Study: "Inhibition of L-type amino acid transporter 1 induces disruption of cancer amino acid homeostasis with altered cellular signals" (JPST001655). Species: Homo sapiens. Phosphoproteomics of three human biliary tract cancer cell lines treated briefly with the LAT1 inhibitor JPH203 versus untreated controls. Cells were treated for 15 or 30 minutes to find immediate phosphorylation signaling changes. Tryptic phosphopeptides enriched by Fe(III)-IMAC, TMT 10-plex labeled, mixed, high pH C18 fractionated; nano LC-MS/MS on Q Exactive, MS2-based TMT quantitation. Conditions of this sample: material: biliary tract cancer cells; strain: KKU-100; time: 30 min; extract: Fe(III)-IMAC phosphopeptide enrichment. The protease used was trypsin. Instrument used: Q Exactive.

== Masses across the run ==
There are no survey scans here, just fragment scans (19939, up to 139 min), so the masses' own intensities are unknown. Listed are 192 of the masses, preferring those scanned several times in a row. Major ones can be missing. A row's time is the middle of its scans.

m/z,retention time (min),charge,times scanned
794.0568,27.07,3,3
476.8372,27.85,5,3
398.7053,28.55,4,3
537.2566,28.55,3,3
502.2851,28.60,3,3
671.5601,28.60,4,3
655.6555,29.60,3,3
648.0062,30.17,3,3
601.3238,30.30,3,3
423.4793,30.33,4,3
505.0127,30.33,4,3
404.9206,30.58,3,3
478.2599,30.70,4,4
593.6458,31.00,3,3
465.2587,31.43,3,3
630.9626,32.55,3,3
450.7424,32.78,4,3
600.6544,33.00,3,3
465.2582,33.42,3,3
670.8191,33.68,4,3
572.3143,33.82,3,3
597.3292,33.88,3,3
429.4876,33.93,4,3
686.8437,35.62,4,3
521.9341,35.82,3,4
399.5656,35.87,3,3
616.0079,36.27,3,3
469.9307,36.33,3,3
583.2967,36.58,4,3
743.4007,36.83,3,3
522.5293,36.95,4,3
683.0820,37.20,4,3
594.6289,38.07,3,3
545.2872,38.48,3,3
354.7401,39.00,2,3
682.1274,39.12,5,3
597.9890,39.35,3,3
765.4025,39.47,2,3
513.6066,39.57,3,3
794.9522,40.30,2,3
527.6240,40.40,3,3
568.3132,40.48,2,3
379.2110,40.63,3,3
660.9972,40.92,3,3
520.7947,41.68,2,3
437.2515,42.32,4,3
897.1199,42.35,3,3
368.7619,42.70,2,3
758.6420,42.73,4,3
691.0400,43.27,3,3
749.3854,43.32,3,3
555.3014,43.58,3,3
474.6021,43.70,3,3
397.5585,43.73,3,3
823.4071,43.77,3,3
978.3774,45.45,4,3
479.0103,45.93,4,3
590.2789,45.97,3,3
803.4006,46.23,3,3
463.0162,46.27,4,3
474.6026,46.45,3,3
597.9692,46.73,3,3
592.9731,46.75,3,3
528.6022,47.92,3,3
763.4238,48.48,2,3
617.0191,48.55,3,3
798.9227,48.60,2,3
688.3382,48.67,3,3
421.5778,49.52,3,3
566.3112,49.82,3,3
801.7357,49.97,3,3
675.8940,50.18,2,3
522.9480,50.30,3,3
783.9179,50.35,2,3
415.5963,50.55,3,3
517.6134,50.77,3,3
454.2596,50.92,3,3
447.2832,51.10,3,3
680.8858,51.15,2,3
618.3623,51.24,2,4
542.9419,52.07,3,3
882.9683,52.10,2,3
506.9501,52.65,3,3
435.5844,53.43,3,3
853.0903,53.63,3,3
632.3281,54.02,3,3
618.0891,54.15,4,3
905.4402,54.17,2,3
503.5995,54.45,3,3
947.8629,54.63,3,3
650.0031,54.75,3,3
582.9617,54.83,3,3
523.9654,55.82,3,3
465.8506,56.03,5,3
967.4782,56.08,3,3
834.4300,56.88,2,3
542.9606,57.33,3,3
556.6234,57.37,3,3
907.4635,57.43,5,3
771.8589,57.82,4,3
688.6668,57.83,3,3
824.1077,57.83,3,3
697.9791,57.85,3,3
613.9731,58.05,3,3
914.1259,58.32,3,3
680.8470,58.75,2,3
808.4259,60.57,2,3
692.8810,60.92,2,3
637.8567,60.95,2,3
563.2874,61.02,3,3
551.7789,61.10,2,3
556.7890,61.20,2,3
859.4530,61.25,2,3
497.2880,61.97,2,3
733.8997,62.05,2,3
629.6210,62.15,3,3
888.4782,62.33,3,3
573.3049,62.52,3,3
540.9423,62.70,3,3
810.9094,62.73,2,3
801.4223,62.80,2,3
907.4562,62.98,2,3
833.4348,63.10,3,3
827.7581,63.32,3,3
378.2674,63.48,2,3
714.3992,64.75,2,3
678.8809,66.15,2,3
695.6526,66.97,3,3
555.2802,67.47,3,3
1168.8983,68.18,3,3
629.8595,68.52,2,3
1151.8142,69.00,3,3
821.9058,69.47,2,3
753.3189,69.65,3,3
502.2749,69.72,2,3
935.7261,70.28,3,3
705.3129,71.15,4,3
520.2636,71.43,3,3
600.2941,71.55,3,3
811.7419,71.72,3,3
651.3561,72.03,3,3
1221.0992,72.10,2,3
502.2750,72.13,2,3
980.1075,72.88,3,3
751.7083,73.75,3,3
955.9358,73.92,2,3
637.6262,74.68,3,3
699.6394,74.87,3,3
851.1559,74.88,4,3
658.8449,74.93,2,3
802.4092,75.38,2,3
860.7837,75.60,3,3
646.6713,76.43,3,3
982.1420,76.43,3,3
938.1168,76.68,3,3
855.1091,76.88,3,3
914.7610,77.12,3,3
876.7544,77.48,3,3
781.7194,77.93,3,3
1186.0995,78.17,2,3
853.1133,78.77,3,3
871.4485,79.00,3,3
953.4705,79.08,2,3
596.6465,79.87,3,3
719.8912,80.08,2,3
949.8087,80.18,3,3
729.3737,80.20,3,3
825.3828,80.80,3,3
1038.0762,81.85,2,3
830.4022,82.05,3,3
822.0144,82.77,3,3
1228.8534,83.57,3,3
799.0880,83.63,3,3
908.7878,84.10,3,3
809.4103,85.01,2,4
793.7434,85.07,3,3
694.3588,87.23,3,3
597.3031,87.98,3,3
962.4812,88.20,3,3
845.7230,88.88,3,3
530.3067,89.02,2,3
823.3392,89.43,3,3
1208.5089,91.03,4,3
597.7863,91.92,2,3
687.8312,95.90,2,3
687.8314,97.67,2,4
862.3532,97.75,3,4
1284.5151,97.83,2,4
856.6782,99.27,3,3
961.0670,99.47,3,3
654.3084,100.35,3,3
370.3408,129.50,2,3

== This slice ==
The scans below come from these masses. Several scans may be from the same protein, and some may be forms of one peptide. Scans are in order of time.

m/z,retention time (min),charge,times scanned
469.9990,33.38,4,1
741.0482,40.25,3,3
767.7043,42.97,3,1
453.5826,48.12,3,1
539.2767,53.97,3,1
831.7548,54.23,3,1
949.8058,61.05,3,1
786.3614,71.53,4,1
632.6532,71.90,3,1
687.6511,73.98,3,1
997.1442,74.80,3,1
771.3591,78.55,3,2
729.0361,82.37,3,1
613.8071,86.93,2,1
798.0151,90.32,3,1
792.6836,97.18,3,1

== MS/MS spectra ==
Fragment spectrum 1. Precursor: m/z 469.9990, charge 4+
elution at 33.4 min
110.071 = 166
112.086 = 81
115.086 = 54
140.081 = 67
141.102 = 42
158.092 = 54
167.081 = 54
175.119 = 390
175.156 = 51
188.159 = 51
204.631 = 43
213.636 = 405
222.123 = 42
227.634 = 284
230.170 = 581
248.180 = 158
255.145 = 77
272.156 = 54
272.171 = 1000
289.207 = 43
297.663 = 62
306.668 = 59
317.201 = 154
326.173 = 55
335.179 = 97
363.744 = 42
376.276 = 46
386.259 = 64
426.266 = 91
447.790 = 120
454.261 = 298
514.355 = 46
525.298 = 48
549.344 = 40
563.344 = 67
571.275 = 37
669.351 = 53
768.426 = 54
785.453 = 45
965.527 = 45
Proposed peptide: unidentified

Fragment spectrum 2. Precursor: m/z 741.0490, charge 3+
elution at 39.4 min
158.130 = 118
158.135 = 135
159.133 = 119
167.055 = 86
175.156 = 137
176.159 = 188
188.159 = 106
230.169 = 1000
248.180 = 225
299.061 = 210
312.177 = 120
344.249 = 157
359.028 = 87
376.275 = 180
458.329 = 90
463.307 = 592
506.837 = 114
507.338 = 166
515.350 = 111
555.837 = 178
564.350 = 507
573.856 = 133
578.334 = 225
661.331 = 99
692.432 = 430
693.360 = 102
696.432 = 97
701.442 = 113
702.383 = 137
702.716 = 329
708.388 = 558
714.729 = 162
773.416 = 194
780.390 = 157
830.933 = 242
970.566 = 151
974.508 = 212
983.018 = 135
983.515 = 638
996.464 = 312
Proposed peptide: [TMT6plex]-RK[TMT6plex]SLS[Phospho]DSESDDSK[TMT6plex]
Match probability: 0.80
Other contenders: [TMT6plex]-RK[TMT6plex]S[Phospho]LSDSESDDSK[TMT6plex] (0.15)
Source protein: Chromobox protein homolog 3 (CBX3, Q13185)
Annotated peaks under the best match: [(230.17, "intact tag"), (376.28, "y1"), (463.31, "y2"), (506.84, "b5-H3PO4^2"), (564.35, "b6-H3PO4^2"), (578.33, "y3"), (693.36, "y4"), (708.39, "p-H3PO4^3"), (773.42, "b10-H3PO4^2"), (780.39, "y5"), (830.93, "b11-H3PO4^2"), (996.46, "y7")]

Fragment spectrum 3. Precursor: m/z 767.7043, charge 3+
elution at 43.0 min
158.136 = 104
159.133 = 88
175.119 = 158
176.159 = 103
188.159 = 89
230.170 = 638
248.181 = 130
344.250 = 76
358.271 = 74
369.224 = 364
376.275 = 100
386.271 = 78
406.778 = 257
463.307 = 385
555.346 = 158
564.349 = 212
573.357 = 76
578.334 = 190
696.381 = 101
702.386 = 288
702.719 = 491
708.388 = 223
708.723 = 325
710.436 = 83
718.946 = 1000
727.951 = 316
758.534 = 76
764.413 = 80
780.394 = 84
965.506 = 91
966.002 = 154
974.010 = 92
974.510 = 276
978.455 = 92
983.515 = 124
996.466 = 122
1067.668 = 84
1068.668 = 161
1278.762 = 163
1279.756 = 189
Proposed peptide: [TMT6plex]-RK[TMT6plex]S[Phospho]LSDS[Phospho]ESDDSK[TMT6plex]
Match probability: 0.80
Other contenders: [TMT6plex]-RK[TMT6plex]S[Phospho]LS[Phospho]DSESDDSK[TMT6plex] (0.10); [TMT6plex]-RK[TMT6plex]S[Phospho]LSDSES[Phospho]DDSK[TMT6plex] (0.05)
Source protein: Chromobox protein homolog 3 (CBX3, Q13185)
Annotated peaks under the best match: [(230.17, "intact tag"), (376.28, "y1"), (386.27, "b1"), (406.78, "b3-H3PO4^2"), (463.31, "y2"), (564.35, "b6-H3PO4^2"), (578.33, "y3"), (780.39, "y5"), (978.46, "y7-H3PO4")]

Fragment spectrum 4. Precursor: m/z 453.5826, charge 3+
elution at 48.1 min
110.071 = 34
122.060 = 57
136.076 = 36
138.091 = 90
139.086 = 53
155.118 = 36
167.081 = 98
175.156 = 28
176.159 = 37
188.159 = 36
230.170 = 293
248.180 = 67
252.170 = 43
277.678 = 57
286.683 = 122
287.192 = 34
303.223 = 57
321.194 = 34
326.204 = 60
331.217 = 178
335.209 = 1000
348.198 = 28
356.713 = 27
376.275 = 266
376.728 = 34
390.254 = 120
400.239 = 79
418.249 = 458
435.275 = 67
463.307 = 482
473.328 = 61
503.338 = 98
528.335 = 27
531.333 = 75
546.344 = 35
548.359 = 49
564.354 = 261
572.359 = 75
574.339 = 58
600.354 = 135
Proposed peptide: [TMT6plex]-TSLS[Phospho]PTSK[TMT6plex]
Match probability: 0.99
Source protein: EH domain-binding protein 1 (EHBP1, Q8NDI1)
Annotated peaks: [(230.17, "intact tag"), (303.22, "a1"), (331.22, "b1"), (376.28, "y1"), (390.25, "a2"), (400.24, "b2-H2O"), (418.25, "b2"), (463.31, "y2"), (503.34, "a3"), (531.33, "b3"), (546.34, "y3-H2O"), (564.35, "y3"), (600.35, "b4-H3PO4")]

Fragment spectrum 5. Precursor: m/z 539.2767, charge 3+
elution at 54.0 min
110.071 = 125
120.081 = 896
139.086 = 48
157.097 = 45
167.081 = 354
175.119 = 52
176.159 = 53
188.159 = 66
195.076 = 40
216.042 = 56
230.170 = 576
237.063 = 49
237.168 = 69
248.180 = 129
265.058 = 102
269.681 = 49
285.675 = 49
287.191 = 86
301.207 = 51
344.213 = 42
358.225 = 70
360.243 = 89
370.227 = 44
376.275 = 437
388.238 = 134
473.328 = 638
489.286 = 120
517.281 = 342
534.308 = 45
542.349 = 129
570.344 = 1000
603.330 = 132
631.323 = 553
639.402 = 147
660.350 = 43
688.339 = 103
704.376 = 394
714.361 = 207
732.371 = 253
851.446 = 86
Proposed peptide: [TMT6plex]-GTENTFPS[Phospho]PK[TMT6plex]
Match probability: 0.99
Source protein: Nuclear distribution protein nudE-like 1 (NDEL1, Q9GZM8)
Annotated peaks: [(120.08, "imm(F)"), (230.17, "intact tag"), (237.06, "PS[Phospho]-CO internal"), (237.17, "y2^2"), (265.06, "PS[Phospho] internal"), (287.19, "b1"), (360.24, "a2"), (370.23, "b2-H2O"), (376.28, "y1"), (388.24, "b2"), (473.33, "y2"), (489.29, "a3"), (517.28, "b3"), (542.35, "y3-H3PO4"), (603.33, "a4"), (631.32, "b4"), (639.40, "y4-H3PO4"), (704.38, "a5"), (714.36, "b5-H2O"), (732.37, "b5")]

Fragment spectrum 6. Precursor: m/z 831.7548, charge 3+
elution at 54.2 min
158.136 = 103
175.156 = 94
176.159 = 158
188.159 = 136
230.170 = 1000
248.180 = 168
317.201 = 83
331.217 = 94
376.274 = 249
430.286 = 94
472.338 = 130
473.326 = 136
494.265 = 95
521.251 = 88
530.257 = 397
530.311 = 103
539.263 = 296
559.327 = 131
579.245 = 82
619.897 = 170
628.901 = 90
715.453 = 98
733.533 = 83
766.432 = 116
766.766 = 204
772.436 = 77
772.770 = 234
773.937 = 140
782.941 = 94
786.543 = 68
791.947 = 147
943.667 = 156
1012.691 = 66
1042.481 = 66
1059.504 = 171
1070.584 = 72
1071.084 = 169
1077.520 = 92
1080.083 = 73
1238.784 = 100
Proposed peptide: [TMT6plex]-SLEC[Carbamidomethyl]RS[Phospho]DPES[Phospho]PIK[TMT6plex]K[TMT6plex]
Match probability: 0.99
Source protein: EH domain-binding protein 1 (EHBP1, Q8NDI1)
Annotated peaks: [(230.17, "intact tag"), (317.20, "b1"), (376.27, "y1"), (430.29, "b2"), (472.34, "y4^2"), (530.26, "b7-H3PO4^2"), (559.33, "b3"), (579.25, "b7^2"), (619.90, "y7-H3PO4^2"), (733.53, "y2"), (943.67, "y4"), (1012.69, "y5-H3PO4"), (1238.78, "y7-H3PO4")]

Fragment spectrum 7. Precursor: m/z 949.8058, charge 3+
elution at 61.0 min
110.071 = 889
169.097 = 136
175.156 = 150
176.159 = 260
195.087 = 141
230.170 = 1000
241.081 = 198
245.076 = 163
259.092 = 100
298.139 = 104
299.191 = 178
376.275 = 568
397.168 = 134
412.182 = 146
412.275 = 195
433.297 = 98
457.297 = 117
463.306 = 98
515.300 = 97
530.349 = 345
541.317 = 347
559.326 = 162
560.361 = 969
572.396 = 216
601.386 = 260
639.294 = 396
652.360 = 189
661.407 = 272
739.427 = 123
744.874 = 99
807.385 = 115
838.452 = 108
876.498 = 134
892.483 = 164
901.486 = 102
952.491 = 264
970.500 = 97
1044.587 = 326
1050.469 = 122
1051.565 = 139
Proposed peptide: [TMT6plex]-S[Phospho]LEPAENVHGAGGGAFPASQTPSK[TMT6plex]
Match probability: 0.99
Source protein: Proto-oncogene tyrosine-protein kinase Src (SRC, P12931)
Annotated peaks: [(110.07, "imm(H)"), (169.10, "PA internal"), (195.09, "HG internal"), (230.17, "intact tag"), (298.14, "EPA internal"), (376.28, "y1"), (397.17, "b1"), (412.18, "PAEN internal"), (412.28, "b2-H3PO4"), (463.31, "y2"), (541.32, "b3-H3PO4"), (560.36, "y3"), (639.29, "b3"), (661.41, "y4"), (807.39, "b5"), (838.45, "b6-H3PO4"), (876.50, "y6"), (952.49, "b7-H3PO4"), (1044.59, "y8"), (1050.47, "b7"), (1051.57, "b8-H3PO4")]

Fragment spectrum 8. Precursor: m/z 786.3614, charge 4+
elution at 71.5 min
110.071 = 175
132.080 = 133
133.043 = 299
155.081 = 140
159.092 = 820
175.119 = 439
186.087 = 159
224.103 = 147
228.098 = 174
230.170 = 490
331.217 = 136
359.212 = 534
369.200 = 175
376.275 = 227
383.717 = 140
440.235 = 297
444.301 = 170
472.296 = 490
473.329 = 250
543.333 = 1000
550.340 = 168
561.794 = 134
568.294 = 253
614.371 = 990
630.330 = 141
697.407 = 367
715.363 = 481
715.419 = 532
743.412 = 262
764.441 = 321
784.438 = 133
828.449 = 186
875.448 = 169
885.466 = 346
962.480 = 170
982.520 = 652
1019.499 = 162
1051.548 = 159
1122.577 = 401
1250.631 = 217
Proposed peptide: [TMT6plex]-EIAATC[Carbamidomethyl]SGTEWGQSSGAAS[Phospho]PGLFQAGHR
Match probability: 0.99
Source protein: Protein numb homolog (NUMB, P49757)
Annotated peaks: [(110.07, "imm(H)"), (133.04, "imm(C(cam))"), (155.08, "PG internal"), (159.09, "imm(W)"), (175.12, "y1"), (186.09, "GQ internal"), (230.17, "intact tag"), (331.22, "a1"), (359.21, "b1"), (369.20, "y3"), (440.24, "y4"), (444.30, "a2"), (472.30, "b2"), (543.33, "b3"), (561.79, "y11-H3PO4^2"), (568.29, "y5"), (614.37, "b4"), (697.41, "b5-H2O"), (715.36, "y6"), (715.42, "b5"), (828.45, "y7"), (875.45, "b6"), (885.47, "y8"), (962.48, "b7"), (982.52, "y9"), (1019.50, "b8"), (1051.55, "y10-H3PO4"), (1122.58, "y11-H3PO4"), (1250.63, "y13-H3PO4")]

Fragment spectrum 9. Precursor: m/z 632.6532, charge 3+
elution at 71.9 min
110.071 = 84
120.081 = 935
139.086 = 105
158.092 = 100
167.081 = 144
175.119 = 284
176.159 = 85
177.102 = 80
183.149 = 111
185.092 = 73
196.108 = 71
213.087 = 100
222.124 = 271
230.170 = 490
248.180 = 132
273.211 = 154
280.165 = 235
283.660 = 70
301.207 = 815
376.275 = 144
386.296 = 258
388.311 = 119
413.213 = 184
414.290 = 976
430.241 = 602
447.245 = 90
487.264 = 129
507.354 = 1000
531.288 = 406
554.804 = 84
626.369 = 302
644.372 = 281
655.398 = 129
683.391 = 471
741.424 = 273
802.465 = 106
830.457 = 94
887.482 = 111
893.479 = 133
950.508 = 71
Proposed peptide: [TMT6plex]-AIPN[Deamidated]GFGT[Phospho]SPLTPSAR
Match probability: 0.90
Source protein: Nuclear distribution protein nudE-like 1 (NDEL1, Q9GZM8)
Annotated peaks: [(120.08, "imm(F)"), (158.09, "y1-NH3"), (167.08, "SP-H2O internal"), (175.12, "y1"), (185.09, "SP internal"), (213.09, "PN[Deamidated] internal"), (230.17, "intact tag"), (273.21, "a1"), (301.21, "b1"), (386.30, "a2"), (413.21, "y4-NH3"), (414.29, "b2"), (430.24, "y4"), (531.29, "y5"), (626.37, "b4"), (644.37, "y6"), (655.40, "a5"), (683.39, "b5"), (741.42, "y7"), (802.47, "a6"), (830.46, "b6"), (887.48, "b7")]

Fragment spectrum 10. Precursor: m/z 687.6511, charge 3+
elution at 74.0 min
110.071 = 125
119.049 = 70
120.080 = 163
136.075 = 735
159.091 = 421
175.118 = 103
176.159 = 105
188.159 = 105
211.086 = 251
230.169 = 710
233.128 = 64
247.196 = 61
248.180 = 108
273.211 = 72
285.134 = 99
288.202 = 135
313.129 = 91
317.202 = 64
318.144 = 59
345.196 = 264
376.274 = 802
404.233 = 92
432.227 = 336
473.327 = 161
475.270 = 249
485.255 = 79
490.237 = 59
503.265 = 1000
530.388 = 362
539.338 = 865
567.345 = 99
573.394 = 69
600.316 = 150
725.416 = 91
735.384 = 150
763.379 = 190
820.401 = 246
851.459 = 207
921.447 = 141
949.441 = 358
Proposed peptide: [TMT6plex]-DSAPYGEY[Phospho]GSWYK[TMT6plex]
Match probability: 0.60
Other contenders: [TMT6plex]-DSAPYGEYGS[Phospho]WYK[TMT6plex] (0.35)
Source protein: Kinesin light chain 2 (KLC2, Q9H0B6)
Annotated peaks under the best match: [(136.08, "imm(Y)"), (159.09, "imm(W)"), (230.17, "intact tag"), (317.20, "a1"), (318.14, "PYG internal"), (345.20, "b1"), (376.27, "y1"), (404.23, "a2"), (432.23, "b2"), (475.27, "a3"), (485.26, "b3-H2O"), (503.27, "b3"), (539.34, "y2"), (600.32, "b4"), (725.42, "y3"), (735.38, "a5"), (763.38, "b5"), (820.40, "b6"), (851.46, "y5-H2O"), (921.45, "a7"), (949.44, "b7")]

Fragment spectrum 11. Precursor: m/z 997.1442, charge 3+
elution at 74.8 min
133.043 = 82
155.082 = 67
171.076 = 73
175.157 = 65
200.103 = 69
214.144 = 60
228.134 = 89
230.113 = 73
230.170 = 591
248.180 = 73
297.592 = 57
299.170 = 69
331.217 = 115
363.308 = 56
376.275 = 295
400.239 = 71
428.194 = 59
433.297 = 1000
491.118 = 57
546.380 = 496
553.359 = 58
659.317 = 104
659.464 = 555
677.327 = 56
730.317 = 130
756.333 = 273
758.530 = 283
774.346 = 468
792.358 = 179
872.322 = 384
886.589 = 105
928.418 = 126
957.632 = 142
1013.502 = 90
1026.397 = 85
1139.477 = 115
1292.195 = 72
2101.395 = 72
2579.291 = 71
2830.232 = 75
Proposed peptide: [TMT6plex]-TS[Phospho]GSDDPGIC[Carbamidomethyl]SNTDSTQAQVLLGK[TMT6plex]
Match probability: 0.50
Other contenders: [TMT6plex]-TSGS[Phospho]DDPGIC[Carbamidomethyl]SNTDSTQAQVLLGK[TMT6plex] (0.45)
Source protein: EH domain-binding protein 1 (EHBP1, Q8NDI1)
Annotated peaks under the best match: [(133.04, "imm(C(cam))"), (155.08, "PG internal"), (200.10, "QA internal"), (228.13, "QV internal"), (230.11, "TQ internal"), (230.17, "intact tag"), (299.17, "AQV internal"), (331.22, "b1"), (376.28, "y1"), (400.24, "b2-H3PO4"), (428.19, "PGIC[Carbamidomethyl] internal"), (433.30, "y2"), (546.38, "y3"), (659.32, "b5-H3PO4"), (659.46, "y4"), (758.53, "y5"), (774.35, "b6-H3PO4"), (872.32, "b6"), (886.59, "y6"), (928.42, "b8-H3PO4"), (957.63, "y7"), (1026.40, "b8"), (1139.48, "b9")]

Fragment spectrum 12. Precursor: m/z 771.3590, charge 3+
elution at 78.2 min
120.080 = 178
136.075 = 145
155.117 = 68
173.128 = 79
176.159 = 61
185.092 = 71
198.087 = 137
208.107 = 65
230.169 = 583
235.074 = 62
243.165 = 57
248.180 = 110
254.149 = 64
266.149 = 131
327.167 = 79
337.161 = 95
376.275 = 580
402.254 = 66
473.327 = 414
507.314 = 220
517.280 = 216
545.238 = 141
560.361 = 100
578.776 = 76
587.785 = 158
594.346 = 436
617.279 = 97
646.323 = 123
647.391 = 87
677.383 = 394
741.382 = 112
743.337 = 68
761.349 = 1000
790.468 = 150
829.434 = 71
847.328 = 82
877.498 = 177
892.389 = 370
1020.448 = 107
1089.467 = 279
Proposed peptide: [TMT6plex]-ATDEDMQS[Phospho]LASLM[Oxidation]SMK[TMT6plex]
Match probability: 0.90
Other contenders: [TMT6plex]-ATDEDMQSLAS[Phospho]LM[Oxidation]SMK[TMT6plex] (0.05)
Source protein: EH domain-binding protein 1 (EHBP1, Q8NDI1)
Annotated peaks under the best match: [(230.17, "intact tag"), (235.07, "M[Oxidation]S internal"), (376.28, "y1"), (402.25, "b2"), (507.31, "y2"), (517.28, "b3"), (594.35, "y3"), (646.32, "b4"), (677.38, "y4-CH4SO"), (741.38, "y4"), (743.34, "b5-H2O"), (761.35, "b5"), (790.47, "y5-CH4SO"), (877.50, "y6-CH4SO"), (892.39, "b6"), (1020.45, "b7"), (1089.47, "b8-H3PO4")]

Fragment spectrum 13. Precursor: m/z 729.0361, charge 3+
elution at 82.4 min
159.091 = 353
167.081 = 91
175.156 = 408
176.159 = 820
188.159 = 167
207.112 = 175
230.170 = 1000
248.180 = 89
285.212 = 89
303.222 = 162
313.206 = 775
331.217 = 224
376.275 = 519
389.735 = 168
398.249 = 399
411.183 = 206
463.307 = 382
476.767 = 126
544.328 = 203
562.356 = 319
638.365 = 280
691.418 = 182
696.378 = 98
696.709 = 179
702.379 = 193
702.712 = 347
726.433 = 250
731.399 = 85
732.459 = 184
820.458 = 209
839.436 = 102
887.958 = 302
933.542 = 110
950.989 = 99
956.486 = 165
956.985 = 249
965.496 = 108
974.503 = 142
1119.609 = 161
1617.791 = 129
Proposed peptide: [TMT6plex]-T[Phospho]PSEADRWLEEVSK[TMT6plex]
Match probability: 0.98
Source protein: Protein numb homolog (NUMB, P49757)
Annotated peaks: [(159.09, "imm(W)"), (230.17, "intact tag"), (376.28, "y1"), (411.18, "b1"), (463.31, "y2"), (638.37, "y8^2"), (691.42, "y4"), (696.38, "p-H3PO4^3"), (696.71, "p-H3PO4^3 13C"), (731.40, "y10^2"), (820.46, "y5"), (839.44, "y12^2"), (887.96, "y13^2"), (933.54, "y6")]

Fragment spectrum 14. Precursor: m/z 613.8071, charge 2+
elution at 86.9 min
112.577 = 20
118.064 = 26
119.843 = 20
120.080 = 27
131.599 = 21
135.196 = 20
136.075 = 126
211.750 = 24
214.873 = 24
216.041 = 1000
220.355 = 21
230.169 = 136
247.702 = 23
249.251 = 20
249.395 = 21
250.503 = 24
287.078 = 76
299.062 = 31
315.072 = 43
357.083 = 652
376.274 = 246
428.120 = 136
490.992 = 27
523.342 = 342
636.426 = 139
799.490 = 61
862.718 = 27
Proposed peptide: [Acetyl]-AY[Phospho]AYLFK[TMT6plex]
Match probability: 0.99
Source protein: Ras-related protein Rab-2A (RAB2A, P61019)
Annotated peaks: [(120.08, "imm(F)"), (136.08, "imm(Y)"), (216.04, "imm(Y(ph))"), (230.17, "intact tag"), (287.08, "Y[Phospho]A-CO internal"), (315.07, "Y[Phospho]A internal"), (357.08, "b2"), (376.27, "y1"), (428.12, "b3"), (523.34, "y2"), (636.43, "y3"), (799.49, "y4")]

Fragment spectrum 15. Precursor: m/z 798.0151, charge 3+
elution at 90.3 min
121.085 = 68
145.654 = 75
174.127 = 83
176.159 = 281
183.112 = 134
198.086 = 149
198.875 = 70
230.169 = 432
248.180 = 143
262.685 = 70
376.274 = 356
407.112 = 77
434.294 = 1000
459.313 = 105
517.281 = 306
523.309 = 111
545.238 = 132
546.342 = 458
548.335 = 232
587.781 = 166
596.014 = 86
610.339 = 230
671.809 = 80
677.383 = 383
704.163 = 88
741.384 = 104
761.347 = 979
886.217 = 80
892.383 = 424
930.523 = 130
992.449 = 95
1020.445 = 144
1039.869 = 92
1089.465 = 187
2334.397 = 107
Compared with scan 12, this peptide measures about 79.97 Da heavier. The peaks in common include scan 12's b3, b5, b6, b7, y1 and y4.
Proposed peptide: [TMT6plex]-ATDEDMQS[Phospho]LAS[Phospho]LMSM[Oxidation]K[TMT6plex]
Match probability: 0.99
Source protein: EH domain-binding protein 1 (EHBP1, Q8NDI1)
Annotated peaks: [(230.17, "intact tag"), (376.27, "y1"), (459.31, "y2-CH4SO"), (517.28, "b3"), (523.31, "y2"), (546.34, "y3-CH4SO"), (610.34, "y3"), (677.38, "y4-CH4SO"), (741.38, "y4"), (761.35, "b5"), (892.38, "b6"), (992.45, "a7"), (1020.45, "b7"), (1089.47, "b8-H3PO4")]

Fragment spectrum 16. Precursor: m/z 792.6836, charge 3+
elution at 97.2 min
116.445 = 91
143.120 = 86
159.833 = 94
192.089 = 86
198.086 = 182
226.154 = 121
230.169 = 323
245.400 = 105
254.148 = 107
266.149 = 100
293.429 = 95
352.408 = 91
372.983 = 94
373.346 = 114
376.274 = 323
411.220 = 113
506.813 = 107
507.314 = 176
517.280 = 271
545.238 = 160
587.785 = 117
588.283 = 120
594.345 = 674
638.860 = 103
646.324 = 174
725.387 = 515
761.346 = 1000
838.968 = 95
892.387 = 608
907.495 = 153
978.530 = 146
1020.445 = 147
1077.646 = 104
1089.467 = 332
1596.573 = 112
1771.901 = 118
Relative to scan 15, this peptide measures about 15.99 Da lighter. Recurring here: that scan's b3, b5, b6, b7 and y1. Shifted by that mass: that scan's y2 to 507.31, y3 to 594.35, y4 to 725.39.
Proposed peptide: [TMT6plex]-ATDEDMQS[Phospho]LAS[Phospho]LMSMK[TMT6plex]
Match probability: 0.99
Source protein: EH domain-binding protein 1 (EHBP1, Q8NDI1)
Annotated peaks: [(230.17, "intact tag"), (376.27, "y1"), (411.22, "y5-NH3^2"), (507.31, "y2"), (517.28, "b3"), (594.35, "y3"), (646.32, "b4"), (725.39, "y4"), (761.35, "b5"), (892.39, "b6"), (907.50, "y6-H3PO4"), (978.53, "y7-H3PO4"), (1020.45, "b7"), (1089.47, "b8-H3PO4")]

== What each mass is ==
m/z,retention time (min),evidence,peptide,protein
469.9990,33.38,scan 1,unknown,-
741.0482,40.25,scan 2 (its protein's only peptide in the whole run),[TMT6plex]-RK[TMT6plex]SLS[Phospho]DSESDDSK[TMT6plex] (site uncertain),CBX3 (rests on one peptide)
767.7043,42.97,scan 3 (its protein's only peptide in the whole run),[TMT6plex]-RK[TMT6plex]S[Phospho]LSDS[Phospho]ESDDSK[TMT6plex] (site uncertain),CBX3 (rests on one peptide)
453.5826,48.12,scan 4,[TMT6plex]-TSLS[Phospho]PTSK[TMT6plex],EHBP1
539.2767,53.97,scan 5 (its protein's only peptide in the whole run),[TMT6plex]-GTENTFPS[Phospho]PK[TMT6plex],NDEL1 (rests on one peptide)
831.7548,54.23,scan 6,[TMT6plex]-SLEC[Carbamidomethyl]RS[Phospho]DPES[Phospho]PIK[TMT6plex]K[TMT6plex],EHBP1
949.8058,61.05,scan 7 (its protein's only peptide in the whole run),[TMT6plex]-S[Phospho]LEPAENVHGAGGGAFPASQTPSK[TMT6plex],SRC (rests on one peptide)
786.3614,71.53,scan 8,[TMT6plex]-EIAATC[Carbamidomethyl]SGTEWGQSSGAAS[Phospho]PGLFQAGHR,NUMB
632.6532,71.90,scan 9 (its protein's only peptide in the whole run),[TMT6plex]-AIPN[Deamidated]GFGT[Phospho]SPLTPSAR,NDEL1 (rests on one peptide)
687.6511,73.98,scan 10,[TMT6plex]-DSAPYGEY[Phospho]GSWYK[TMT6plex] (site uncertain),KLC2
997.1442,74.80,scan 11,[TMT6plex]-TS[Phospho]GSDDPGIC[Carbamidomethyl]SNTDSTQAQVLLGK[TMT6plex] (site uncertain),EHBP1
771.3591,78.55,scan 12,[TMT6plex]-ATDEDMQS[Phospho]LASLM[Oxidation]SMK[TMT6plex] (site uncertain),EHBP1
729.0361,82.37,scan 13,[TMT6plex]-T[Phospho]PSEADRWLEEVSK[TMT6plex],NUMB
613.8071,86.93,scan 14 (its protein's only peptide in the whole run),[Acetyl]-AY[Phospho]AYLFK[TMT6plex],RAB2A (rests on one peptide)
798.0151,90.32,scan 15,[TMT6plex]-ATDEDMQS[Phospho]LAS[Phospho]LMSM[Oxidation]K[TMT6plex],EHBP1
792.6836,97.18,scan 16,[TMT6plex]-ATDEDMQS[Phospho]LAS[Phospho]LMSMK[TMT6plex],EHBP1

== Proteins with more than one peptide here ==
- Scans 4, 6, 11, 12, 15 and 16: 4 peptides of EH domain-binding protein 1 (EHBP1, Q8NDI1). These scans cover residues 164-179, 663-686 and 742-763 of its 1231 residues.
- Scans 5 and 9: 2 peptides of Nuclear distribution protein nudE-like 1 (NDEL1, Q9GZM8). These scans cover residues 224-249 of its 345 residues.
- Scans 8 and 13: 2 peptides of Protein numb homolog (NUMB, P49757). These scans cover residues 407-434 and 436-449 of its 651 residues.